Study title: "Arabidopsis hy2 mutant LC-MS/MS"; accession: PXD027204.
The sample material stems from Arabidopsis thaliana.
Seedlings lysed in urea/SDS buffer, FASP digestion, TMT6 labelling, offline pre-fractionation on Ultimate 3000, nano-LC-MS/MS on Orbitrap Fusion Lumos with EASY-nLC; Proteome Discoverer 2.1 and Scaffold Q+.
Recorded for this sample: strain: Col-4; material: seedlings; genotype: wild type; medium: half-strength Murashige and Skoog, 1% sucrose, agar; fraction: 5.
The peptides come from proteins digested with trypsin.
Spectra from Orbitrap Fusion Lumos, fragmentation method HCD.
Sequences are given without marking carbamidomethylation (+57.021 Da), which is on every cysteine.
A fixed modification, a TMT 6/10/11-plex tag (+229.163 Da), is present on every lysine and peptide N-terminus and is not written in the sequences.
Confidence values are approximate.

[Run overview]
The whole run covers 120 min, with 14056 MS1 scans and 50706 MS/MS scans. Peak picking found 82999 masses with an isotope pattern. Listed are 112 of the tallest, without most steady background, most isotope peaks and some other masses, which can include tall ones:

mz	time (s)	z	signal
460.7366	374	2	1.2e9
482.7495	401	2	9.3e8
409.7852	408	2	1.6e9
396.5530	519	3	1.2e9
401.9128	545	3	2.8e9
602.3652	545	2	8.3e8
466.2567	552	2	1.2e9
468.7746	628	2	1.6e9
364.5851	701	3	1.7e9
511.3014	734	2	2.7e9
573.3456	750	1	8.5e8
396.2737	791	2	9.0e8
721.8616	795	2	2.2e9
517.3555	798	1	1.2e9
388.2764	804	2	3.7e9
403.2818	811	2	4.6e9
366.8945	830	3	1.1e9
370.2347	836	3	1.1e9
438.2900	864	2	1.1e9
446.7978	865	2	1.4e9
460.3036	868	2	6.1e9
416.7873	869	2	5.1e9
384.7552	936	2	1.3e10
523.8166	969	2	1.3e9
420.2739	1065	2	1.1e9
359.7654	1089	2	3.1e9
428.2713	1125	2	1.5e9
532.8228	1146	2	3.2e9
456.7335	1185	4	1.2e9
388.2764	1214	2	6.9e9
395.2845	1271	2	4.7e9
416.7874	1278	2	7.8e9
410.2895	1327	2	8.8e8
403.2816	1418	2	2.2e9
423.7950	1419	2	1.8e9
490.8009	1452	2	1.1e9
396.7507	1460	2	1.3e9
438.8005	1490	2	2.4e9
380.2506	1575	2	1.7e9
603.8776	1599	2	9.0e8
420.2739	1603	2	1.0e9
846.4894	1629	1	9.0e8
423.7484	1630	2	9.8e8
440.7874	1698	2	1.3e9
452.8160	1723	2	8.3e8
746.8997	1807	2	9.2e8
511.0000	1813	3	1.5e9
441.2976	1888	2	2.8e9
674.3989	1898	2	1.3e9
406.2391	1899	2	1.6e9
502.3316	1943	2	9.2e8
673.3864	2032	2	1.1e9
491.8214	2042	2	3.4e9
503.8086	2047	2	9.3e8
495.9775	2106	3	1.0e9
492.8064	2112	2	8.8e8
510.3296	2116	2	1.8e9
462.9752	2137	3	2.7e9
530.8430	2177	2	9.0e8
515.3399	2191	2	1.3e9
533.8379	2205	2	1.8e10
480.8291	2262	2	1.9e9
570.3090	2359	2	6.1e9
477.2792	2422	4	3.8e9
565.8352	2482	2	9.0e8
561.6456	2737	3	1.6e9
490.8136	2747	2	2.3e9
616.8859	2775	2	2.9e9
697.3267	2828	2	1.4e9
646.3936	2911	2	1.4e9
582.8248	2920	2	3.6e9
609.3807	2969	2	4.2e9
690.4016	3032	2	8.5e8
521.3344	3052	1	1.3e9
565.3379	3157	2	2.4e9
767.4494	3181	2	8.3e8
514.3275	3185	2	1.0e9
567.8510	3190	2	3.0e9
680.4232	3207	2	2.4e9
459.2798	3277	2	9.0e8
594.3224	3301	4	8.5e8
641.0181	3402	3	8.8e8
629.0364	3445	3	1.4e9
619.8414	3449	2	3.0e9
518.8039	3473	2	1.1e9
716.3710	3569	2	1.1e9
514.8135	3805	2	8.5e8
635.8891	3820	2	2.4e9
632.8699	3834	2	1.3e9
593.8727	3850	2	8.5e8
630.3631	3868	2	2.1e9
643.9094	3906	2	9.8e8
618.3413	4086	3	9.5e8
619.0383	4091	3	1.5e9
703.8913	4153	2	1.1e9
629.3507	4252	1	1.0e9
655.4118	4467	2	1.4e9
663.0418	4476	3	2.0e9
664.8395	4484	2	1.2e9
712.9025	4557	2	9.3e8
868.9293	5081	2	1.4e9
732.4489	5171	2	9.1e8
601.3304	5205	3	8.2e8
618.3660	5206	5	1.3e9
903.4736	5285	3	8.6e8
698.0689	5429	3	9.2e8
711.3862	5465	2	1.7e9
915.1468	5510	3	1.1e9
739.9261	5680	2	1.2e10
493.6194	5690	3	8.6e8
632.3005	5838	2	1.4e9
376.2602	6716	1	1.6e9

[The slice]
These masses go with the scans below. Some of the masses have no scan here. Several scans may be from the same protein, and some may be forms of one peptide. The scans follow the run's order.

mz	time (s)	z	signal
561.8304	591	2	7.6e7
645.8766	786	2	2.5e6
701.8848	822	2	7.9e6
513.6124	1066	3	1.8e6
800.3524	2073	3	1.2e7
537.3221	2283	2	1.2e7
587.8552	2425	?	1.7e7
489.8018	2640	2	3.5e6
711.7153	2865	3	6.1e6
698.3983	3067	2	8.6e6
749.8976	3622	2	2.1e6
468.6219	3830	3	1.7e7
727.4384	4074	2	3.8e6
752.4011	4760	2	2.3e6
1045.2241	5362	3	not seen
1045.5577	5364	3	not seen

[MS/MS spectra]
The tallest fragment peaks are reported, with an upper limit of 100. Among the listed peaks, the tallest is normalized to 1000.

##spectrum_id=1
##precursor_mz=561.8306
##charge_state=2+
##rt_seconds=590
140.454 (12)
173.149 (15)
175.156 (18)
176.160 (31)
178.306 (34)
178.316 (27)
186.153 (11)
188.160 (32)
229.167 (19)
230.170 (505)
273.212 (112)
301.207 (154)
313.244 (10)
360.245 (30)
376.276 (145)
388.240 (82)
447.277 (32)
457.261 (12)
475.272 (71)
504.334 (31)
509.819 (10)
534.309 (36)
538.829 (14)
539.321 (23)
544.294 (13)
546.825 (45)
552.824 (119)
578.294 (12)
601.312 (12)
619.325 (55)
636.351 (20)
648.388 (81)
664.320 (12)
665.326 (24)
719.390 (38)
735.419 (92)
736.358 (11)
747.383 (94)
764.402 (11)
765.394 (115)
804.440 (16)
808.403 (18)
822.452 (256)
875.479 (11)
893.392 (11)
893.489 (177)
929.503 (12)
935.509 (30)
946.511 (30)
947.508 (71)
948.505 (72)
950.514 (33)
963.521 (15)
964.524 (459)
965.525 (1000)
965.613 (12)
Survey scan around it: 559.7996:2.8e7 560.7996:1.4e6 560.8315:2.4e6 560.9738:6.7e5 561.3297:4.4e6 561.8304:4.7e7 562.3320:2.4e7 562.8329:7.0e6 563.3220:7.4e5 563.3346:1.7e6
Best candidate: ASSSGQK
Estimated probability: 75%
Protein: Proline--tRNA ligase, cytoplasmic (At3g62120, Q9M1R2), if the peptide is right
Fragment assignments:
ion	m/z
intact tag	230.170
a1	273.212
b1	301.207
a2	360.245
y1	376.276
b2	388.240
a3	447.277
b3-18	457.261
b3	475.272
y2	504.334
b4-18	544.294
precursor-18(2+)	552.824
b5-18	601.312
b5	619.325
y4	648.388
a6	719.390
y5	735.419
b6	747.383
y6-18	804.440
y6	822.452

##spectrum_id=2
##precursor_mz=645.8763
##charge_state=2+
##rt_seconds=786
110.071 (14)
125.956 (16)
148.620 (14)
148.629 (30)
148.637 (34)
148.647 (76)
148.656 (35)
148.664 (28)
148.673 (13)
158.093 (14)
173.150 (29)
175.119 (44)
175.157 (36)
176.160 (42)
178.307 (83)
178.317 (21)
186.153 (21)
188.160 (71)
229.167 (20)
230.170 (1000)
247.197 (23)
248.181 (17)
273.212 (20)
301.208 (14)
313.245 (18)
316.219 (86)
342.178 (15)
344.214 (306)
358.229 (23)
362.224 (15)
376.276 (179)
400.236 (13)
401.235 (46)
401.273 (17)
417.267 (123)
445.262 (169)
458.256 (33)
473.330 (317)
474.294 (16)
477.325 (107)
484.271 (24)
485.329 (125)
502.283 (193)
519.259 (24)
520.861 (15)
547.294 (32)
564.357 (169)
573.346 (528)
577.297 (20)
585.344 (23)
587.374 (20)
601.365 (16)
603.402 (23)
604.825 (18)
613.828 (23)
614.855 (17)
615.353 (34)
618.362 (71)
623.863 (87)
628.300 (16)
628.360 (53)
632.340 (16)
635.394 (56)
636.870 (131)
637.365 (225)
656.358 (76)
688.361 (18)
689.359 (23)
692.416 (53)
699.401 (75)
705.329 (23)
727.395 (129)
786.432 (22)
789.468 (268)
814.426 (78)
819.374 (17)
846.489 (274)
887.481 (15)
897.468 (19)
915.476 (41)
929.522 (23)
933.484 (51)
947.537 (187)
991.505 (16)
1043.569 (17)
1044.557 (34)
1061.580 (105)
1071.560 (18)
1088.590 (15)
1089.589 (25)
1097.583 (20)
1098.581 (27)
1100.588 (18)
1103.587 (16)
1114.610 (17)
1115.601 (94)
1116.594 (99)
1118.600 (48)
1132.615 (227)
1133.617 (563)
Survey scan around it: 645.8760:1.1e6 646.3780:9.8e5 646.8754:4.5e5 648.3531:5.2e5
Best candidate: NTGPGASTK
Estimated probability: 99%
Protein: Putative pectinesterase/pectinesterase inhibitor 24 (PME24, Q9SG77)
Fragment assignments:
ion	m/z
intact tag	230.170
a1	316.219
b1	344.214
y1	376.276
a2	417.267
b2	445.262
y2	477.325
b3-18	484.271
b3	502.283
y3	564.357
y4-17	618.362
a5	628.360
y4	635.394
precursor-18(2+)	636.870
precursor-17(2+)	637.365
b5	656.358
y5	692.416
a6	699.401
b6	727.395
a7	786.432
y6	789.468
b7	814.426
y7	846.489
a8	887.481
b8-18	897.468
b8	915.476
y8-18	929.522
y8	947.537

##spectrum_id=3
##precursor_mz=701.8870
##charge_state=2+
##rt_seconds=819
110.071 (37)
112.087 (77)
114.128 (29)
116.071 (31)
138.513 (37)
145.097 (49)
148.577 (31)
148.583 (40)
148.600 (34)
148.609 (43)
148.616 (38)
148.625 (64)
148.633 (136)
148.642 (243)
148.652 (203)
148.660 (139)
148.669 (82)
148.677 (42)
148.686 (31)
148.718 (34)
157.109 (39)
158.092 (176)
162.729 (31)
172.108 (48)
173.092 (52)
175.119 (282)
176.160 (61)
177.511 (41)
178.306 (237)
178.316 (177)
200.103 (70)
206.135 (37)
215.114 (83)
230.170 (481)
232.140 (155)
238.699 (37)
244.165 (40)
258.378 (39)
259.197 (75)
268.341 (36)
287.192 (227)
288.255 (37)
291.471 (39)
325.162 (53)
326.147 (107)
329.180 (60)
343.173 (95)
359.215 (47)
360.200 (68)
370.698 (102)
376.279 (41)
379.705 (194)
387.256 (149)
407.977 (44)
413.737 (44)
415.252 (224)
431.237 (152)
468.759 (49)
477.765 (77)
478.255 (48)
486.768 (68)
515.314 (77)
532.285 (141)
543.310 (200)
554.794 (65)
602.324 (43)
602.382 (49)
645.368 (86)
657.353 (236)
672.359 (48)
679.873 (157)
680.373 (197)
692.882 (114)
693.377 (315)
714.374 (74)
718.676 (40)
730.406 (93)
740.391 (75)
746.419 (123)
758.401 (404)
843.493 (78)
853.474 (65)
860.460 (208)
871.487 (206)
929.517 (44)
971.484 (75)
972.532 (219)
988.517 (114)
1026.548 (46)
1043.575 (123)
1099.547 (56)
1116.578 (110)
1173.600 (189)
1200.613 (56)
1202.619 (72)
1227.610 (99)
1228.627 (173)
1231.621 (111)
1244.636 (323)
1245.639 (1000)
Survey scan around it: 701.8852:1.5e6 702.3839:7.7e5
Best candidate: GQQNTITAQGR
Estimated probability: 99%
Protein: Putative pectinesterase/pectinesterase inhibitor 24 (PME24, Q9SG77) (or a close relative)
Fragment assignments:
ion	m/z
immonium R-17	112.087
internal TA-28	145.097
y1-18	157.109
y1-17	158.092
internal AQ-28	172.108
internal TA	173.092
y1	175.119
internal AQ	200.103
y2-17	215.114
intact tag	230.170
y2	232.140
a1	259.197
b1	287.192
internal NTI	329.180
y3-17	343.173
y3	360.200
a2	387.256
b2	415.252
y4	431.237
a3	515.314
y5	532.285
b3	543.310
y6	645.368
b4	657.353
precursor-18(2+)	692.882
precursor-17(2+)	693.377
a5	730.406
b5-18	740.391
y7	746.419
b5	758.401
a6	843.493
b6-18	853.474
y8	860.460
b6	871.487
y9-17	971.484
b7	972.532
y9	988.517
b8-17	1026.548
b8	1043.575
y10-17	1099.547
y10	1116.578

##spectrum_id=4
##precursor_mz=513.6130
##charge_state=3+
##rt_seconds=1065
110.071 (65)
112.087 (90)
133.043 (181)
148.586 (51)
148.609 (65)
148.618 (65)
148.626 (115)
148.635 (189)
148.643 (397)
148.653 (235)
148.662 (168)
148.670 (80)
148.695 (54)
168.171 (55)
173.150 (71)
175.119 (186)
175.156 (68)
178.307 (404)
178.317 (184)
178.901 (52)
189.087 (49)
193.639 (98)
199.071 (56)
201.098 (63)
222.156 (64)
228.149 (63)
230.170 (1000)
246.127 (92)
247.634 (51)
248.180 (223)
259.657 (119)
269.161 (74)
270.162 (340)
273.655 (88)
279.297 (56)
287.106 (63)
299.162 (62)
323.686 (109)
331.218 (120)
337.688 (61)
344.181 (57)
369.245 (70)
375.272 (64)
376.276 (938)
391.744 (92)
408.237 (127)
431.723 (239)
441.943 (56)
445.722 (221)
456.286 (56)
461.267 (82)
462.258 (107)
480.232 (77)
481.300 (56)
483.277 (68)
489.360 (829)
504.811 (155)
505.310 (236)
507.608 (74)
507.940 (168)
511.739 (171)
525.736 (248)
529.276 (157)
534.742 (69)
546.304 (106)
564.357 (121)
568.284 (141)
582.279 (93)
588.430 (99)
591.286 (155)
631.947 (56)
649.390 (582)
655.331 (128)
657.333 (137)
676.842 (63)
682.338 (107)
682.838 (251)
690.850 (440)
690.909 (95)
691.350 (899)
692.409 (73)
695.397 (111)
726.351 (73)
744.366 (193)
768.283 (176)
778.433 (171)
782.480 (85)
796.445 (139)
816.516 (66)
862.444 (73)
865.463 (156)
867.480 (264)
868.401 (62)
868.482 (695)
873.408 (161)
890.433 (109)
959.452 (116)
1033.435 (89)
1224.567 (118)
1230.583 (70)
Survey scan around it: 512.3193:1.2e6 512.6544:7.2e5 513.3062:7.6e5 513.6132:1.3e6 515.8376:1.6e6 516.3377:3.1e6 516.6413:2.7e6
Best candidate: RCQSECLK
Estimated probability: 99%
Protein: Uncharacterized protein At5g64816 (At5g64816, Q8L8Q8)
Fragment assignments:
ion	m/z
immonium R-17	112.087
immonium C(cam)	133.043
b1(2+)	193.639
intact tag	230.170
b2(2+)	273.655
b3(2+)	337.688
y1	376.276
b5(2+)	445.722
y2	489.360
precursor-18(3+)	507.608
precursor-17(3+)	507.940
b6(2+)	525.736
b2-17	529.276
b2	546.304
b7(2+)	582.279
y3	649.390
b3-17	657.333
b4-17	744.366
y4	778.433
a5	862.444
y5	865.463
b5-17	873.408
b5	890.433
b6-17	1033.435

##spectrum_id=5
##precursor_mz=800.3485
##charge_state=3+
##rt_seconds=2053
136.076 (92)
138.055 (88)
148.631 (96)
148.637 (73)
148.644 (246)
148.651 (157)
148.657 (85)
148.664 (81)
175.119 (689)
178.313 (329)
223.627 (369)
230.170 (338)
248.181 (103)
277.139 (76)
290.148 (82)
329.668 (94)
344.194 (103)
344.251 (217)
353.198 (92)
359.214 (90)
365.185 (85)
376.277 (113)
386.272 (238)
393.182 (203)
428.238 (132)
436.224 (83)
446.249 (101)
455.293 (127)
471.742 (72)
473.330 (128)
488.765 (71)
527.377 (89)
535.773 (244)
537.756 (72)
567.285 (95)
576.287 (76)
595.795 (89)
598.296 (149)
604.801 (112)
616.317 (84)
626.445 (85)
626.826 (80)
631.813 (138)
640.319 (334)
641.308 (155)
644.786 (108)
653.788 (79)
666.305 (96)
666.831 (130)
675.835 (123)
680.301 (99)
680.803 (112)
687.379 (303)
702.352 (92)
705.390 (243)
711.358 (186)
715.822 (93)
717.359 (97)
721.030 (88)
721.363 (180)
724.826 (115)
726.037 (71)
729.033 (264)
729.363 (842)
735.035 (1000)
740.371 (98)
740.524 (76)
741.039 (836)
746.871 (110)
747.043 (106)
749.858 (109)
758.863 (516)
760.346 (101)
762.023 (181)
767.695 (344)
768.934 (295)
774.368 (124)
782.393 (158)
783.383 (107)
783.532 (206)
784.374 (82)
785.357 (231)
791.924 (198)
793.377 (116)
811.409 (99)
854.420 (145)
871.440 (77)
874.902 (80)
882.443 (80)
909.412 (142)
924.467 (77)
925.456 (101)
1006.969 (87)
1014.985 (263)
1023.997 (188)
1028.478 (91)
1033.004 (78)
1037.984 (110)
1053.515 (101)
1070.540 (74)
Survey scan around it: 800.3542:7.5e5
Best candidate: none found

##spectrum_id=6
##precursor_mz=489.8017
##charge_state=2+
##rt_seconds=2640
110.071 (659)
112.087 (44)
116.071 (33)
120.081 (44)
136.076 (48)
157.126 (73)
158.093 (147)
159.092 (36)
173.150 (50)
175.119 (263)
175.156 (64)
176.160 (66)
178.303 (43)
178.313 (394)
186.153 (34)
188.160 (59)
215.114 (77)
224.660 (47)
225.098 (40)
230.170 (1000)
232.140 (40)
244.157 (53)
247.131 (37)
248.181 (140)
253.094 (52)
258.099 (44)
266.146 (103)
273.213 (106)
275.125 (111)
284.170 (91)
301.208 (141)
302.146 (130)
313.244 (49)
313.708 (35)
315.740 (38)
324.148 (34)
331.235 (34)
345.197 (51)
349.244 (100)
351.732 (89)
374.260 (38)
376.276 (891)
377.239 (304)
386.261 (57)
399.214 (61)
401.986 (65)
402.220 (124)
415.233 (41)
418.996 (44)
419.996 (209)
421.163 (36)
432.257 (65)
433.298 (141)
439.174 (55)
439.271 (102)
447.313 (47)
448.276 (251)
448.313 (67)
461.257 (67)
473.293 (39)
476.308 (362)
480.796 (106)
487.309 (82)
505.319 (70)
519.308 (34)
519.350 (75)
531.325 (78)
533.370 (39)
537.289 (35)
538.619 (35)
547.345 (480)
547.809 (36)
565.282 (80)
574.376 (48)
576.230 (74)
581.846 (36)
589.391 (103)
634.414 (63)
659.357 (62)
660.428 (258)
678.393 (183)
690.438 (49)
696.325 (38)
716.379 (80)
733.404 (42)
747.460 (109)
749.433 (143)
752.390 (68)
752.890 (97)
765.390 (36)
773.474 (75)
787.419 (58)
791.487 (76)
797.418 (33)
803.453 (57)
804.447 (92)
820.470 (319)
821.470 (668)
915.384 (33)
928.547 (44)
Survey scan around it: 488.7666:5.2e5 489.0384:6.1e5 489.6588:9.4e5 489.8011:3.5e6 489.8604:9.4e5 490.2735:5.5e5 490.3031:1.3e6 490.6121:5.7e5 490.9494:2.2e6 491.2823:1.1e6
Best candidate: AFVISGR
Estimated probability: 99%
Protein: Glyoxylate/hydroxypyruvate reductase HPR3 (HPR3, Q9LE33)
Fragment assignments:
ion	m/z
immonium R-17	112.087
immonium F	120.081
y1-17	158.093
y1	175.119
y2-17	215.114
intact tag	230.170
y2	232.140
a1	273.213
b1	301.208
y3-17	302.146
y4-17	415.233
y4	432.257
b2	448.276
precursor-18(2+)	480.796
a3	519.350
y5	531.325
b3	547.345
b4	660.428
y6	678.393
b5	747.460

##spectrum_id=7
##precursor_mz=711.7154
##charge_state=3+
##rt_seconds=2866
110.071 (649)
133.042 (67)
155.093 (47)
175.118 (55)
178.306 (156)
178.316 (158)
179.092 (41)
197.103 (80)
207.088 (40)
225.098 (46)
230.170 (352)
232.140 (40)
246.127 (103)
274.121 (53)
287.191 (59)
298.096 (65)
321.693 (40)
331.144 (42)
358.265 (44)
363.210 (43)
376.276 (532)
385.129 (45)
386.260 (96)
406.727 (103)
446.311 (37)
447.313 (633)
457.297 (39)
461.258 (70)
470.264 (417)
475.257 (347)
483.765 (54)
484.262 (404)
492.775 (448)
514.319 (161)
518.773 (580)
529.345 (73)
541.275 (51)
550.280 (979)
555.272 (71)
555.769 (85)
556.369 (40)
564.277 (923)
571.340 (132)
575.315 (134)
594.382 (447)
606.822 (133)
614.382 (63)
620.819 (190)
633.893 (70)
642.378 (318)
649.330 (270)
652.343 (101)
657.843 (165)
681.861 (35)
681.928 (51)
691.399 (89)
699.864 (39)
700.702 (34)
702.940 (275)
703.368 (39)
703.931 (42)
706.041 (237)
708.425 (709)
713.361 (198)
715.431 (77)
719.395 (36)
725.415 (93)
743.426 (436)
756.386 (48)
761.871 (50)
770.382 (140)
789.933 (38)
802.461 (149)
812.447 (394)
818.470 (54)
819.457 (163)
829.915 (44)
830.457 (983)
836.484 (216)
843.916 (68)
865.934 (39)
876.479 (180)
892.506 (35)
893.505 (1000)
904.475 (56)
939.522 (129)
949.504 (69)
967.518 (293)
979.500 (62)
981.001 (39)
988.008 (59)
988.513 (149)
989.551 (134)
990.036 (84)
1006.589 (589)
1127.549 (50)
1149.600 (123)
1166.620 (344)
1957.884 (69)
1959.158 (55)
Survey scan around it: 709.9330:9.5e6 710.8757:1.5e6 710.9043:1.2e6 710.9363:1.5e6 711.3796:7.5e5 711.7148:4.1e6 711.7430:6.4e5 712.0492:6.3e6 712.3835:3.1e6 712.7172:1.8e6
Best candidate: GVQGATSHCLGQNFAK
Estimated probability: 99%
Protein: Proline--tRNA ligase, cytoplasmic (At3g62120, Q9M1R2)
Fragment assignments:
ion	m/z
immonium H	110.071
immonium C(cam)	133.042
internal SH-28	197.103
internal SH-18	207.088
internal SH	225.098
intact tag	230.170
internal CL-28	246.127
internal CL	274.121
b1	287.191
internal HC	298.096
internal CLG	331.144
a2	358.265
y1	376.276
internal SHC	385.129
b2	386.260
y2	447.313
b8-18(2+)	475.257
b8(2+)	484.262
b3	514.319
b9-18(2+)	555.272
b9-17(2+)	555.769
b9(2+)	564.277
b4	571.340
y3	594.382
a5	614.382
b10(2+)	620.819
b5	642.378
b11(2+)	649.330
y9(2+)	652.343
y4-17	691.399
precursor-17(3+)	706.041
y4	708.425
b12(2+)	713.361
a6	715.431
b6-18	725.415
b6	743.426
b13-17(2+)	761.871
b13(2+)	770.382
a7	802.461
b7-18	812.447
y5-17	819.457
b7	830.457
y5	836.484
b14(2+)	843.916
y14-17(2+)	865.934
y6-17	876.479
y6	893.505
a8	939.522
b8-18	949.504
b8	967.518
y7	1006.589
b9	1127.549
y8-17	1149.600
y8	1166.620

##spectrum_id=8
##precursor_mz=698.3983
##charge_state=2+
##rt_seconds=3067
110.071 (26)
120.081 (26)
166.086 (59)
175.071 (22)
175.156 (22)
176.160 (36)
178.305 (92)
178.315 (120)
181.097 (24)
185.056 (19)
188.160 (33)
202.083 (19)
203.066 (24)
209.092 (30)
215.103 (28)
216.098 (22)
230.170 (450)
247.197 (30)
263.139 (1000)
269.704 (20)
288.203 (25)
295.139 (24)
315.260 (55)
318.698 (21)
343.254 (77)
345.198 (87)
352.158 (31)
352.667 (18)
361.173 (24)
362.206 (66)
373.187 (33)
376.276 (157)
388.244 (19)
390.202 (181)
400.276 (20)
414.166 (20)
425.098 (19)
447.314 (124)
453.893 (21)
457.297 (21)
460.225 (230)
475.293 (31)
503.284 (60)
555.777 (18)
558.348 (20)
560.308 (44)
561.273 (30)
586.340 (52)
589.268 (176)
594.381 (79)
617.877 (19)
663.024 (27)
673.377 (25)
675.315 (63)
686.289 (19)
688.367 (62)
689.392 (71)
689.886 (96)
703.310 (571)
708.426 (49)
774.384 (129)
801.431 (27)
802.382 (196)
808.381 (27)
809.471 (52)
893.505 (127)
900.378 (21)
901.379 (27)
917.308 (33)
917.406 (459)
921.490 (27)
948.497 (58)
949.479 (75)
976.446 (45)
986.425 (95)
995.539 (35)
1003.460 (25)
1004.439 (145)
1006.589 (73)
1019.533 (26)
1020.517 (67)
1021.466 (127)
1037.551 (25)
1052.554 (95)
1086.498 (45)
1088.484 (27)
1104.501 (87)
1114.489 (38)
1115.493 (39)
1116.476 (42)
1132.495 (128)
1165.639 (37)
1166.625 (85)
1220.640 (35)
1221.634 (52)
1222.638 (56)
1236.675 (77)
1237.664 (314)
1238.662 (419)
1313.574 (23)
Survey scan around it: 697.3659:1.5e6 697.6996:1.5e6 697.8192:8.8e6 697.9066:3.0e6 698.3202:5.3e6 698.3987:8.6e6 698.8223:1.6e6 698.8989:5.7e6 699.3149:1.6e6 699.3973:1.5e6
Compared with scan 7, this peptide measures about 737.34 Da lighter. Shared peaks include scan 7's y1, y2, y3, y4, y6 and y7. Shifted by that mass: that scan's b9 to 390.202 (b1 here).
Best candidate: CLGQNFAK
Estimated probability: 99%
Protein: Proline--tRNA ligase, cytoplasmic (At3g62120, Q9M1R2)
Fragment assignments:
ion	m/z
immonium F	120.081
intact tag	230.170
a1	362.206
y1	376.276
b1	390.202
y2	447.314
a2	475.293
b2	503.284
b3	560.308
y3	594.381
b4	688.367
precursor-18(2+)	689.392
precursor-17(2+)	689.886
y4	708.426
y6	893.505
b6	949.479
y7	1006.589
b7	1020.517

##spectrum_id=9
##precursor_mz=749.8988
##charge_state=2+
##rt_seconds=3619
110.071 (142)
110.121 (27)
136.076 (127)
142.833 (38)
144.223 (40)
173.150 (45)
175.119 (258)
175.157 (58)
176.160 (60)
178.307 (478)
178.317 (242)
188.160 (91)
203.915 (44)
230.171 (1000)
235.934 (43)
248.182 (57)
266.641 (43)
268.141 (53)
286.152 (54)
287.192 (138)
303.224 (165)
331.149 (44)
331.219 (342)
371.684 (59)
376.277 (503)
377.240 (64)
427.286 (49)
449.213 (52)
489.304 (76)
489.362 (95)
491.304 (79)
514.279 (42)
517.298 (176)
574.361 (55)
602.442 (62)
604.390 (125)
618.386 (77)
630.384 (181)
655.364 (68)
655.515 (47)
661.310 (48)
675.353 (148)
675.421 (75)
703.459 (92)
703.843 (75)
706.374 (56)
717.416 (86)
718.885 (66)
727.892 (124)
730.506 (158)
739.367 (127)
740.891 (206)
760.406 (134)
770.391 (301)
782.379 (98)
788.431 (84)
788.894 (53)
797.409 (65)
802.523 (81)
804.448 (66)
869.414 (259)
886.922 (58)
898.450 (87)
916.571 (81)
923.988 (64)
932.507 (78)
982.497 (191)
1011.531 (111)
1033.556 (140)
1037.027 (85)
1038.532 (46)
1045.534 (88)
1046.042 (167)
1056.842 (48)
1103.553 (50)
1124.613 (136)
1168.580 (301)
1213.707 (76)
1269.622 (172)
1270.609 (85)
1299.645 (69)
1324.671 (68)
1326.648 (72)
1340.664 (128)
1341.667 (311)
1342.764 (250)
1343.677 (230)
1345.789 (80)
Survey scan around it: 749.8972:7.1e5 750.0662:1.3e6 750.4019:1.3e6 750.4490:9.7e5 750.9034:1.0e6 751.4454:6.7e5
Best candidate: TWLSSAGTYQR
Estimated probability: 99%
Protein: Putative pectinesterase/pectinesterase inhibitor 24 (PME24, Q9SG77)
Fragment assignments:
ion	m/z
immonium Y	136.076
y1	175.119
intact tag	230.171
y2-17	286.152
a1	303.224
b1	331.219
y3-17	449.213
a2	489.304
b2	517.298
b3	630.384
b4	717.416
precursor-18(2+)	740.891
y7	782.379
b5	804.448
y8	869.414
b7	932.507
y9	982.497
b8	1033.556
y10	1168.580
b10	1324.671
Looks chimeric with: GPAEADQLLK, charge 2, m/z 750.45; its peaks: y1 376.277, y2 489.362, y3 602.442, b5 655.364, y4 730.506, b6 770.391, b7 898.450, y6 916.571, b8 1011.531, b9 1124.613, y9 1213.707

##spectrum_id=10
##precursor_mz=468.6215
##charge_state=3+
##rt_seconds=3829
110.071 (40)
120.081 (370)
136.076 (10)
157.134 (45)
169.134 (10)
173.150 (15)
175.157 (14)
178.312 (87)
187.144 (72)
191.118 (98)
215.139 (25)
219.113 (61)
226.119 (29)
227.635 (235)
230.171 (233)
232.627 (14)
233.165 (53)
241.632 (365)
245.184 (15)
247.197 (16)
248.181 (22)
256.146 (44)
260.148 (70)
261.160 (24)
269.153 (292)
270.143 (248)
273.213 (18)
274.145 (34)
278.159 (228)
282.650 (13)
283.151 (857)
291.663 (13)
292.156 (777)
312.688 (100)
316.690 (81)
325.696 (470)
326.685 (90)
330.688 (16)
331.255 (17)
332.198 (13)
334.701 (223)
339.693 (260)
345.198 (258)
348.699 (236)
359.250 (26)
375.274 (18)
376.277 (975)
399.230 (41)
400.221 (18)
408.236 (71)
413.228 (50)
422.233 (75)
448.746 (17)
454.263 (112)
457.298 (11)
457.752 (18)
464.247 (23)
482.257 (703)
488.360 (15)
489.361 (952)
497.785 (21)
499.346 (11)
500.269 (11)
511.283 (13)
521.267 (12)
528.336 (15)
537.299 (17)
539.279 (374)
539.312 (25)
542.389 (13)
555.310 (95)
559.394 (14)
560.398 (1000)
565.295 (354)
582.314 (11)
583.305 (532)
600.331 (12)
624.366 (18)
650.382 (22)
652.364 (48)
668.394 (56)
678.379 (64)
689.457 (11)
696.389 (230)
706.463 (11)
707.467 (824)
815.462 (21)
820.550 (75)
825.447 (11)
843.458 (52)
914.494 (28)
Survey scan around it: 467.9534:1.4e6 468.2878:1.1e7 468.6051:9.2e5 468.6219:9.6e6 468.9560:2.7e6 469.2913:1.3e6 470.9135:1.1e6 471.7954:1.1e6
Best candidate: unknown
A peptide near this m/z would explain some peaks: DHTLFALK, charge 3, m/z 468.29; its peaks: y1 376.277, b2 482.257, y2 489.361, y3 560.398, b3 583.305, b4 696.389, y4 707.467, y5 820.550, b5 843.458, b6 914.494

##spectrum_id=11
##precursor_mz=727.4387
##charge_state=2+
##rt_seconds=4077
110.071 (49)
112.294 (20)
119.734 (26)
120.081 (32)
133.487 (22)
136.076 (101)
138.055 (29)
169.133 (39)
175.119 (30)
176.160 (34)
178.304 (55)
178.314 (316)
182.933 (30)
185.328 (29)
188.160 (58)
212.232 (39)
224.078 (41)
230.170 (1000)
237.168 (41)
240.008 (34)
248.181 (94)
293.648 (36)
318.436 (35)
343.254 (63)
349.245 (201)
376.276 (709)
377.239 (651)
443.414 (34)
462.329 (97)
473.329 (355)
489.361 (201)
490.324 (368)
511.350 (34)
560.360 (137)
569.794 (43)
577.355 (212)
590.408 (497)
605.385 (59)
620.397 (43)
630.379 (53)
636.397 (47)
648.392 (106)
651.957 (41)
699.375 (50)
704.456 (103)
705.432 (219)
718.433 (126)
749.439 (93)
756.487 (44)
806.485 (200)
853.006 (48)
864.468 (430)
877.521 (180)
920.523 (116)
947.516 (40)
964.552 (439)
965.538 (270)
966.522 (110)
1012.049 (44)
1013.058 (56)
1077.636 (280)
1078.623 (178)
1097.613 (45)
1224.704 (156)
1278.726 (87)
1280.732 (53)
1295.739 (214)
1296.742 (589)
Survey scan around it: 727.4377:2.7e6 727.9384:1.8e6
Best candidate: FISATDTIK
Estimated probability: 99%
Protein: Vacuolar protein sorting-associated protein 51 homolog (VPS51, Q0WQ75)
Fragment assignments:
ion	m/z
immonium F	120.081
intact tag	230.170
a1	349.245
y1	376.276
b1	377.239
a2	462.329
y2	489.361
b2	490.324
b3	577.355
y3	590.408
a4	620.397
b4-18	630.379
b4	648.392
y4	705.432
precursor-18(2+)	718.433
b5	749.439
y5	806.485
b6	864.468
y6	877.521
y7	964.552
y8	1077.636

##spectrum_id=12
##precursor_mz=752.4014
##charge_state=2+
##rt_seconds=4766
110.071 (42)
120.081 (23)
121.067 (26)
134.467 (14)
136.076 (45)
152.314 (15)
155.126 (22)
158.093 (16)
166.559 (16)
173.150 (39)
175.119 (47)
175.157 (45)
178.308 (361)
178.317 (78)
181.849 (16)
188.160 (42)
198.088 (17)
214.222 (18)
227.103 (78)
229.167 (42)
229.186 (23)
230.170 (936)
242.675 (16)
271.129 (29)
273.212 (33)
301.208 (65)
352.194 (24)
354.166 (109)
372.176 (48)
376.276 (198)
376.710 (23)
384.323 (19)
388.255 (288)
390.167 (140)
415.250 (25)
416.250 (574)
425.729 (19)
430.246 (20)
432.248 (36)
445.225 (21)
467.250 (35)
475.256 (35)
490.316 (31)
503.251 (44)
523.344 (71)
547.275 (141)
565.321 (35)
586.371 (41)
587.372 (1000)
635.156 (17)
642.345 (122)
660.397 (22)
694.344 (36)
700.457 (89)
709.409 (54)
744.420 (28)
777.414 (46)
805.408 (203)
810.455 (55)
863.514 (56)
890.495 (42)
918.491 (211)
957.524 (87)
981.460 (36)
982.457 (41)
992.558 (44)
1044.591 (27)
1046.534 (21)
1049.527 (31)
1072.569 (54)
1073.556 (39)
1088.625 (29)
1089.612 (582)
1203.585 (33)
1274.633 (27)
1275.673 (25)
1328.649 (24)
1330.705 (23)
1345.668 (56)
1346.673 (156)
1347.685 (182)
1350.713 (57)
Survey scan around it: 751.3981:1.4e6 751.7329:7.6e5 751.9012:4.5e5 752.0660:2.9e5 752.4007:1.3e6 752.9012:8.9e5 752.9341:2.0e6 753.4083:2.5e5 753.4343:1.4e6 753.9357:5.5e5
Best candidate: AMDFTGEFK
Estimated probability: 90%
Protein: Serine/threonine-protein kinase STN8, chloroplastic (STN8, Q9LZV4)
Fragment assignments:
ion	m/z
immonium F	120.081
intact tag	230.170
a1	273.212
b1	301.208
y1	376.276
b2	432.248
y2	523.344
b3	547.275
b4	694.344
y4	709.409
y5	810.455
y6	957.524
b7	981.460
b7+i	982.457
y8	1203.585
Looks chimeric with: WPEYIPNK, charge 2, m/z 752.93; its peaks: y2 490.316, y3 587.372, b3 642.345, y4 700.457, b4 805.408, y5 863.514, b5 918.491, y6 992.558, y7 1089.612

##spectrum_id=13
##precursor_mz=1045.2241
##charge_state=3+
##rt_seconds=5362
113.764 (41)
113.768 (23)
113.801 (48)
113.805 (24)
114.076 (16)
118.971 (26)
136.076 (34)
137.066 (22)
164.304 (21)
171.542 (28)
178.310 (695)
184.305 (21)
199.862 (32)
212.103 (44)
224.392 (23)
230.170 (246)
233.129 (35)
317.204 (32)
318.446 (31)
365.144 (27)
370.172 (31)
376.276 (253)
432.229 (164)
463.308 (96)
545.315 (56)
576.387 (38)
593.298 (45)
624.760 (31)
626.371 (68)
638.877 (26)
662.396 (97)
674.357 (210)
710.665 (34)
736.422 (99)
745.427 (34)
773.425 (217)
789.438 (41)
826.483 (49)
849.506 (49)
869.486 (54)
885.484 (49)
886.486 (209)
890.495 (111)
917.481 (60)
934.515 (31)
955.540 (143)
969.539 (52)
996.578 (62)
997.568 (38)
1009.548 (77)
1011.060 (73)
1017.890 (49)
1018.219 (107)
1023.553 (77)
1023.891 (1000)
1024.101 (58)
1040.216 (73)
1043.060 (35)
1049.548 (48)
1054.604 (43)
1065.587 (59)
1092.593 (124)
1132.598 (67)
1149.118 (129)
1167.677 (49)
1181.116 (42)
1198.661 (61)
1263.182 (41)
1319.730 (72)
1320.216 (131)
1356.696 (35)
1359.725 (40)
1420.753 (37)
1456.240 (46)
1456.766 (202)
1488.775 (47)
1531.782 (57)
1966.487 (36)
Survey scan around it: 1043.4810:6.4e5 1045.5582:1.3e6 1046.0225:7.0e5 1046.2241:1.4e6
Best candidate: SDLEVPIAIRPTSETVM[Oxidation]YPYYSK
Estimated probability: 99%
Protein: Proline--tRNA ligase, cytoplasmic (At3g62120, Q9M1R2)
Fragment assignments:
ion	m/z
immonium Y	136.076
intact tag	230.170
b1	317.204
y1	376.276
b2	432.229
y2	463.308
b3	545.315
y3	626.371
b10(2+)	662.396
b4	674.357
a5	745.427
b5	773.425
y4	789.438
b14(2+)	869.486
y5	886.486
b16(2+)	969.539
precursor-64(3+)	1023.891
b17(2+)	1043.060
y6	1049.548
b8	1054.604
y17(2+)	1132.598
y18-64(2+)	1149.118
b9	1167.677
y18(2+)	1181.116

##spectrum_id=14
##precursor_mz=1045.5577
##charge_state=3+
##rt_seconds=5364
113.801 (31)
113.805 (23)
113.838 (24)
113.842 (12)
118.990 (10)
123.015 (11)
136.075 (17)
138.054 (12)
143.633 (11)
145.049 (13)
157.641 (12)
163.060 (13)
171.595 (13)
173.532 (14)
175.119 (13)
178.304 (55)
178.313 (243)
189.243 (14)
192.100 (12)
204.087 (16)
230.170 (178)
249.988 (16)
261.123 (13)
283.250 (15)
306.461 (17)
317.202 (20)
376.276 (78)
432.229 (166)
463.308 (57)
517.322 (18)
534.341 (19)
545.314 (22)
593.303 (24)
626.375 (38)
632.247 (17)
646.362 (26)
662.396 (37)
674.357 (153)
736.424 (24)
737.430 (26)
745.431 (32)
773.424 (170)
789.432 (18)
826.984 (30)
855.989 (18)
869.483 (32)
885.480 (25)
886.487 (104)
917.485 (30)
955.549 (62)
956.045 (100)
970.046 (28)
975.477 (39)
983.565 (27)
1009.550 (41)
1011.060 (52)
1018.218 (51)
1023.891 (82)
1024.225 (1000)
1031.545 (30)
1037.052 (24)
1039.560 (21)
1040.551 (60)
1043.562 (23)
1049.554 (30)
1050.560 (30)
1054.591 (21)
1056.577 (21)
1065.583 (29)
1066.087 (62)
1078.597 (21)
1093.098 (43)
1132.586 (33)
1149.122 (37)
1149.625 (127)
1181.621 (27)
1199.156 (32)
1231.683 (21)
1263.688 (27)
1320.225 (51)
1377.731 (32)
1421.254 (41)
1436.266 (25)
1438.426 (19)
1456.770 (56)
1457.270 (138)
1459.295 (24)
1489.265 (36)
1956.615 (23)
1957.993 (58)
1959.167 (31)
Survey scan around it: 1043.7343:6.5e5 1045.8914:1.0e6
Best candidate: SDLEVPIAIRPTSETVM[Oxidation]YPYYSK picked at isotope +1
Estimated probability: 99%
Protein: Proline--tRNA ligase, cytoplasmic (At3g62120, Q9M1R2)
Fragment assignments:
ion	m/z
immonium Y	136.075
intact tag	230.170
b1	317.202
y1	376.276
b2	432.229
y2	463.308
a3	517.322
b3	545.314
y3	626.375
a4	646.362
b10(2+)	662.396
b4	674.357
a5	745.431
b5	773.424
y4	789.432
b14(2+)	869.483
y5	886.487
y14-17(2+)	975.477
b7	983.565
precursor-64(3+)	1023.891
precursor-64(3+)+i	1024.225
y6-18	1031.545
y6	1049.554
y6+i	1050.560
b8	1054.591
y17(2+)	1132.586

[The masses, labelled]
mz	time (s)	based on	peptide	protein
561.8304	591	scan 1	ASSSGQK (uncertain)	At3g62120, if the peptide is right
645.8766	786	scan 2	NTGPGASTK	PME24
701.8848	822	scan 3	GQQNTITAQGR	PME24 (or a close relative)
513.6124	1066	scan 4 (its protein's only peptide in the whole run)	RCQSECLK	At5g64816 (rests on one peptide)
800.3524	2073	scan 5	unlabelled	-
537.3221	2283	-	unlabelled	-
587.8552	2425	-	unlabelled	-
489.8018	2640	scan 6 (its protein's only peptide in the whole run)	AFVISGR	HPR3 (rests on one peptide)
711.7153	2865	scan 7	GVQGATSHCLGQNFAK	At3g62120
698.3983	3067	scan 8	CLGQNFAK	At3g62120
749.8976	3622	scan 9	TWLSSAGTYQR	PME24
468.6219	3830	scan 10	unlabelled	-
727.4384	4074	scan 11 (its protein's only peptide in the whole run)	FISATDTIK	VPS51 (rests on one peptide)
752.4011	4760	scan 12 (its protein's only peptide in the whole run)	AMDFTGEFK	STN8 (rests on one peptide)
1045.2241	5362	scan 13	SDLEVPIAIRPTSETVM[Oxidation]YPYYSK	At3g62120
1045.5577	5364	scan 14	SDLEVPIAIRPTSETVM[Oxidation]YPYYSK picked at isotope +1	At3g62120

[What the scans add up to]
- Scans 2, 3 and 9: 3 peptides of Putative pectinesterase/pectinesterase inhibitor 24 (PME24, Q9SG77). These scans cover residues 170-180, 427-437 and 511-519 of its 561 residues. 1 of the peptides could also come from a close relative.
- Scans 7, 8, 13 and 14: 3 peptides of Proline--tRNA ligase, cytoplasmic (At3g62120, Q9M1R2). These scans cover residues 143-165 and 268-283 of its 530 residues. Scan 1 may belong here too.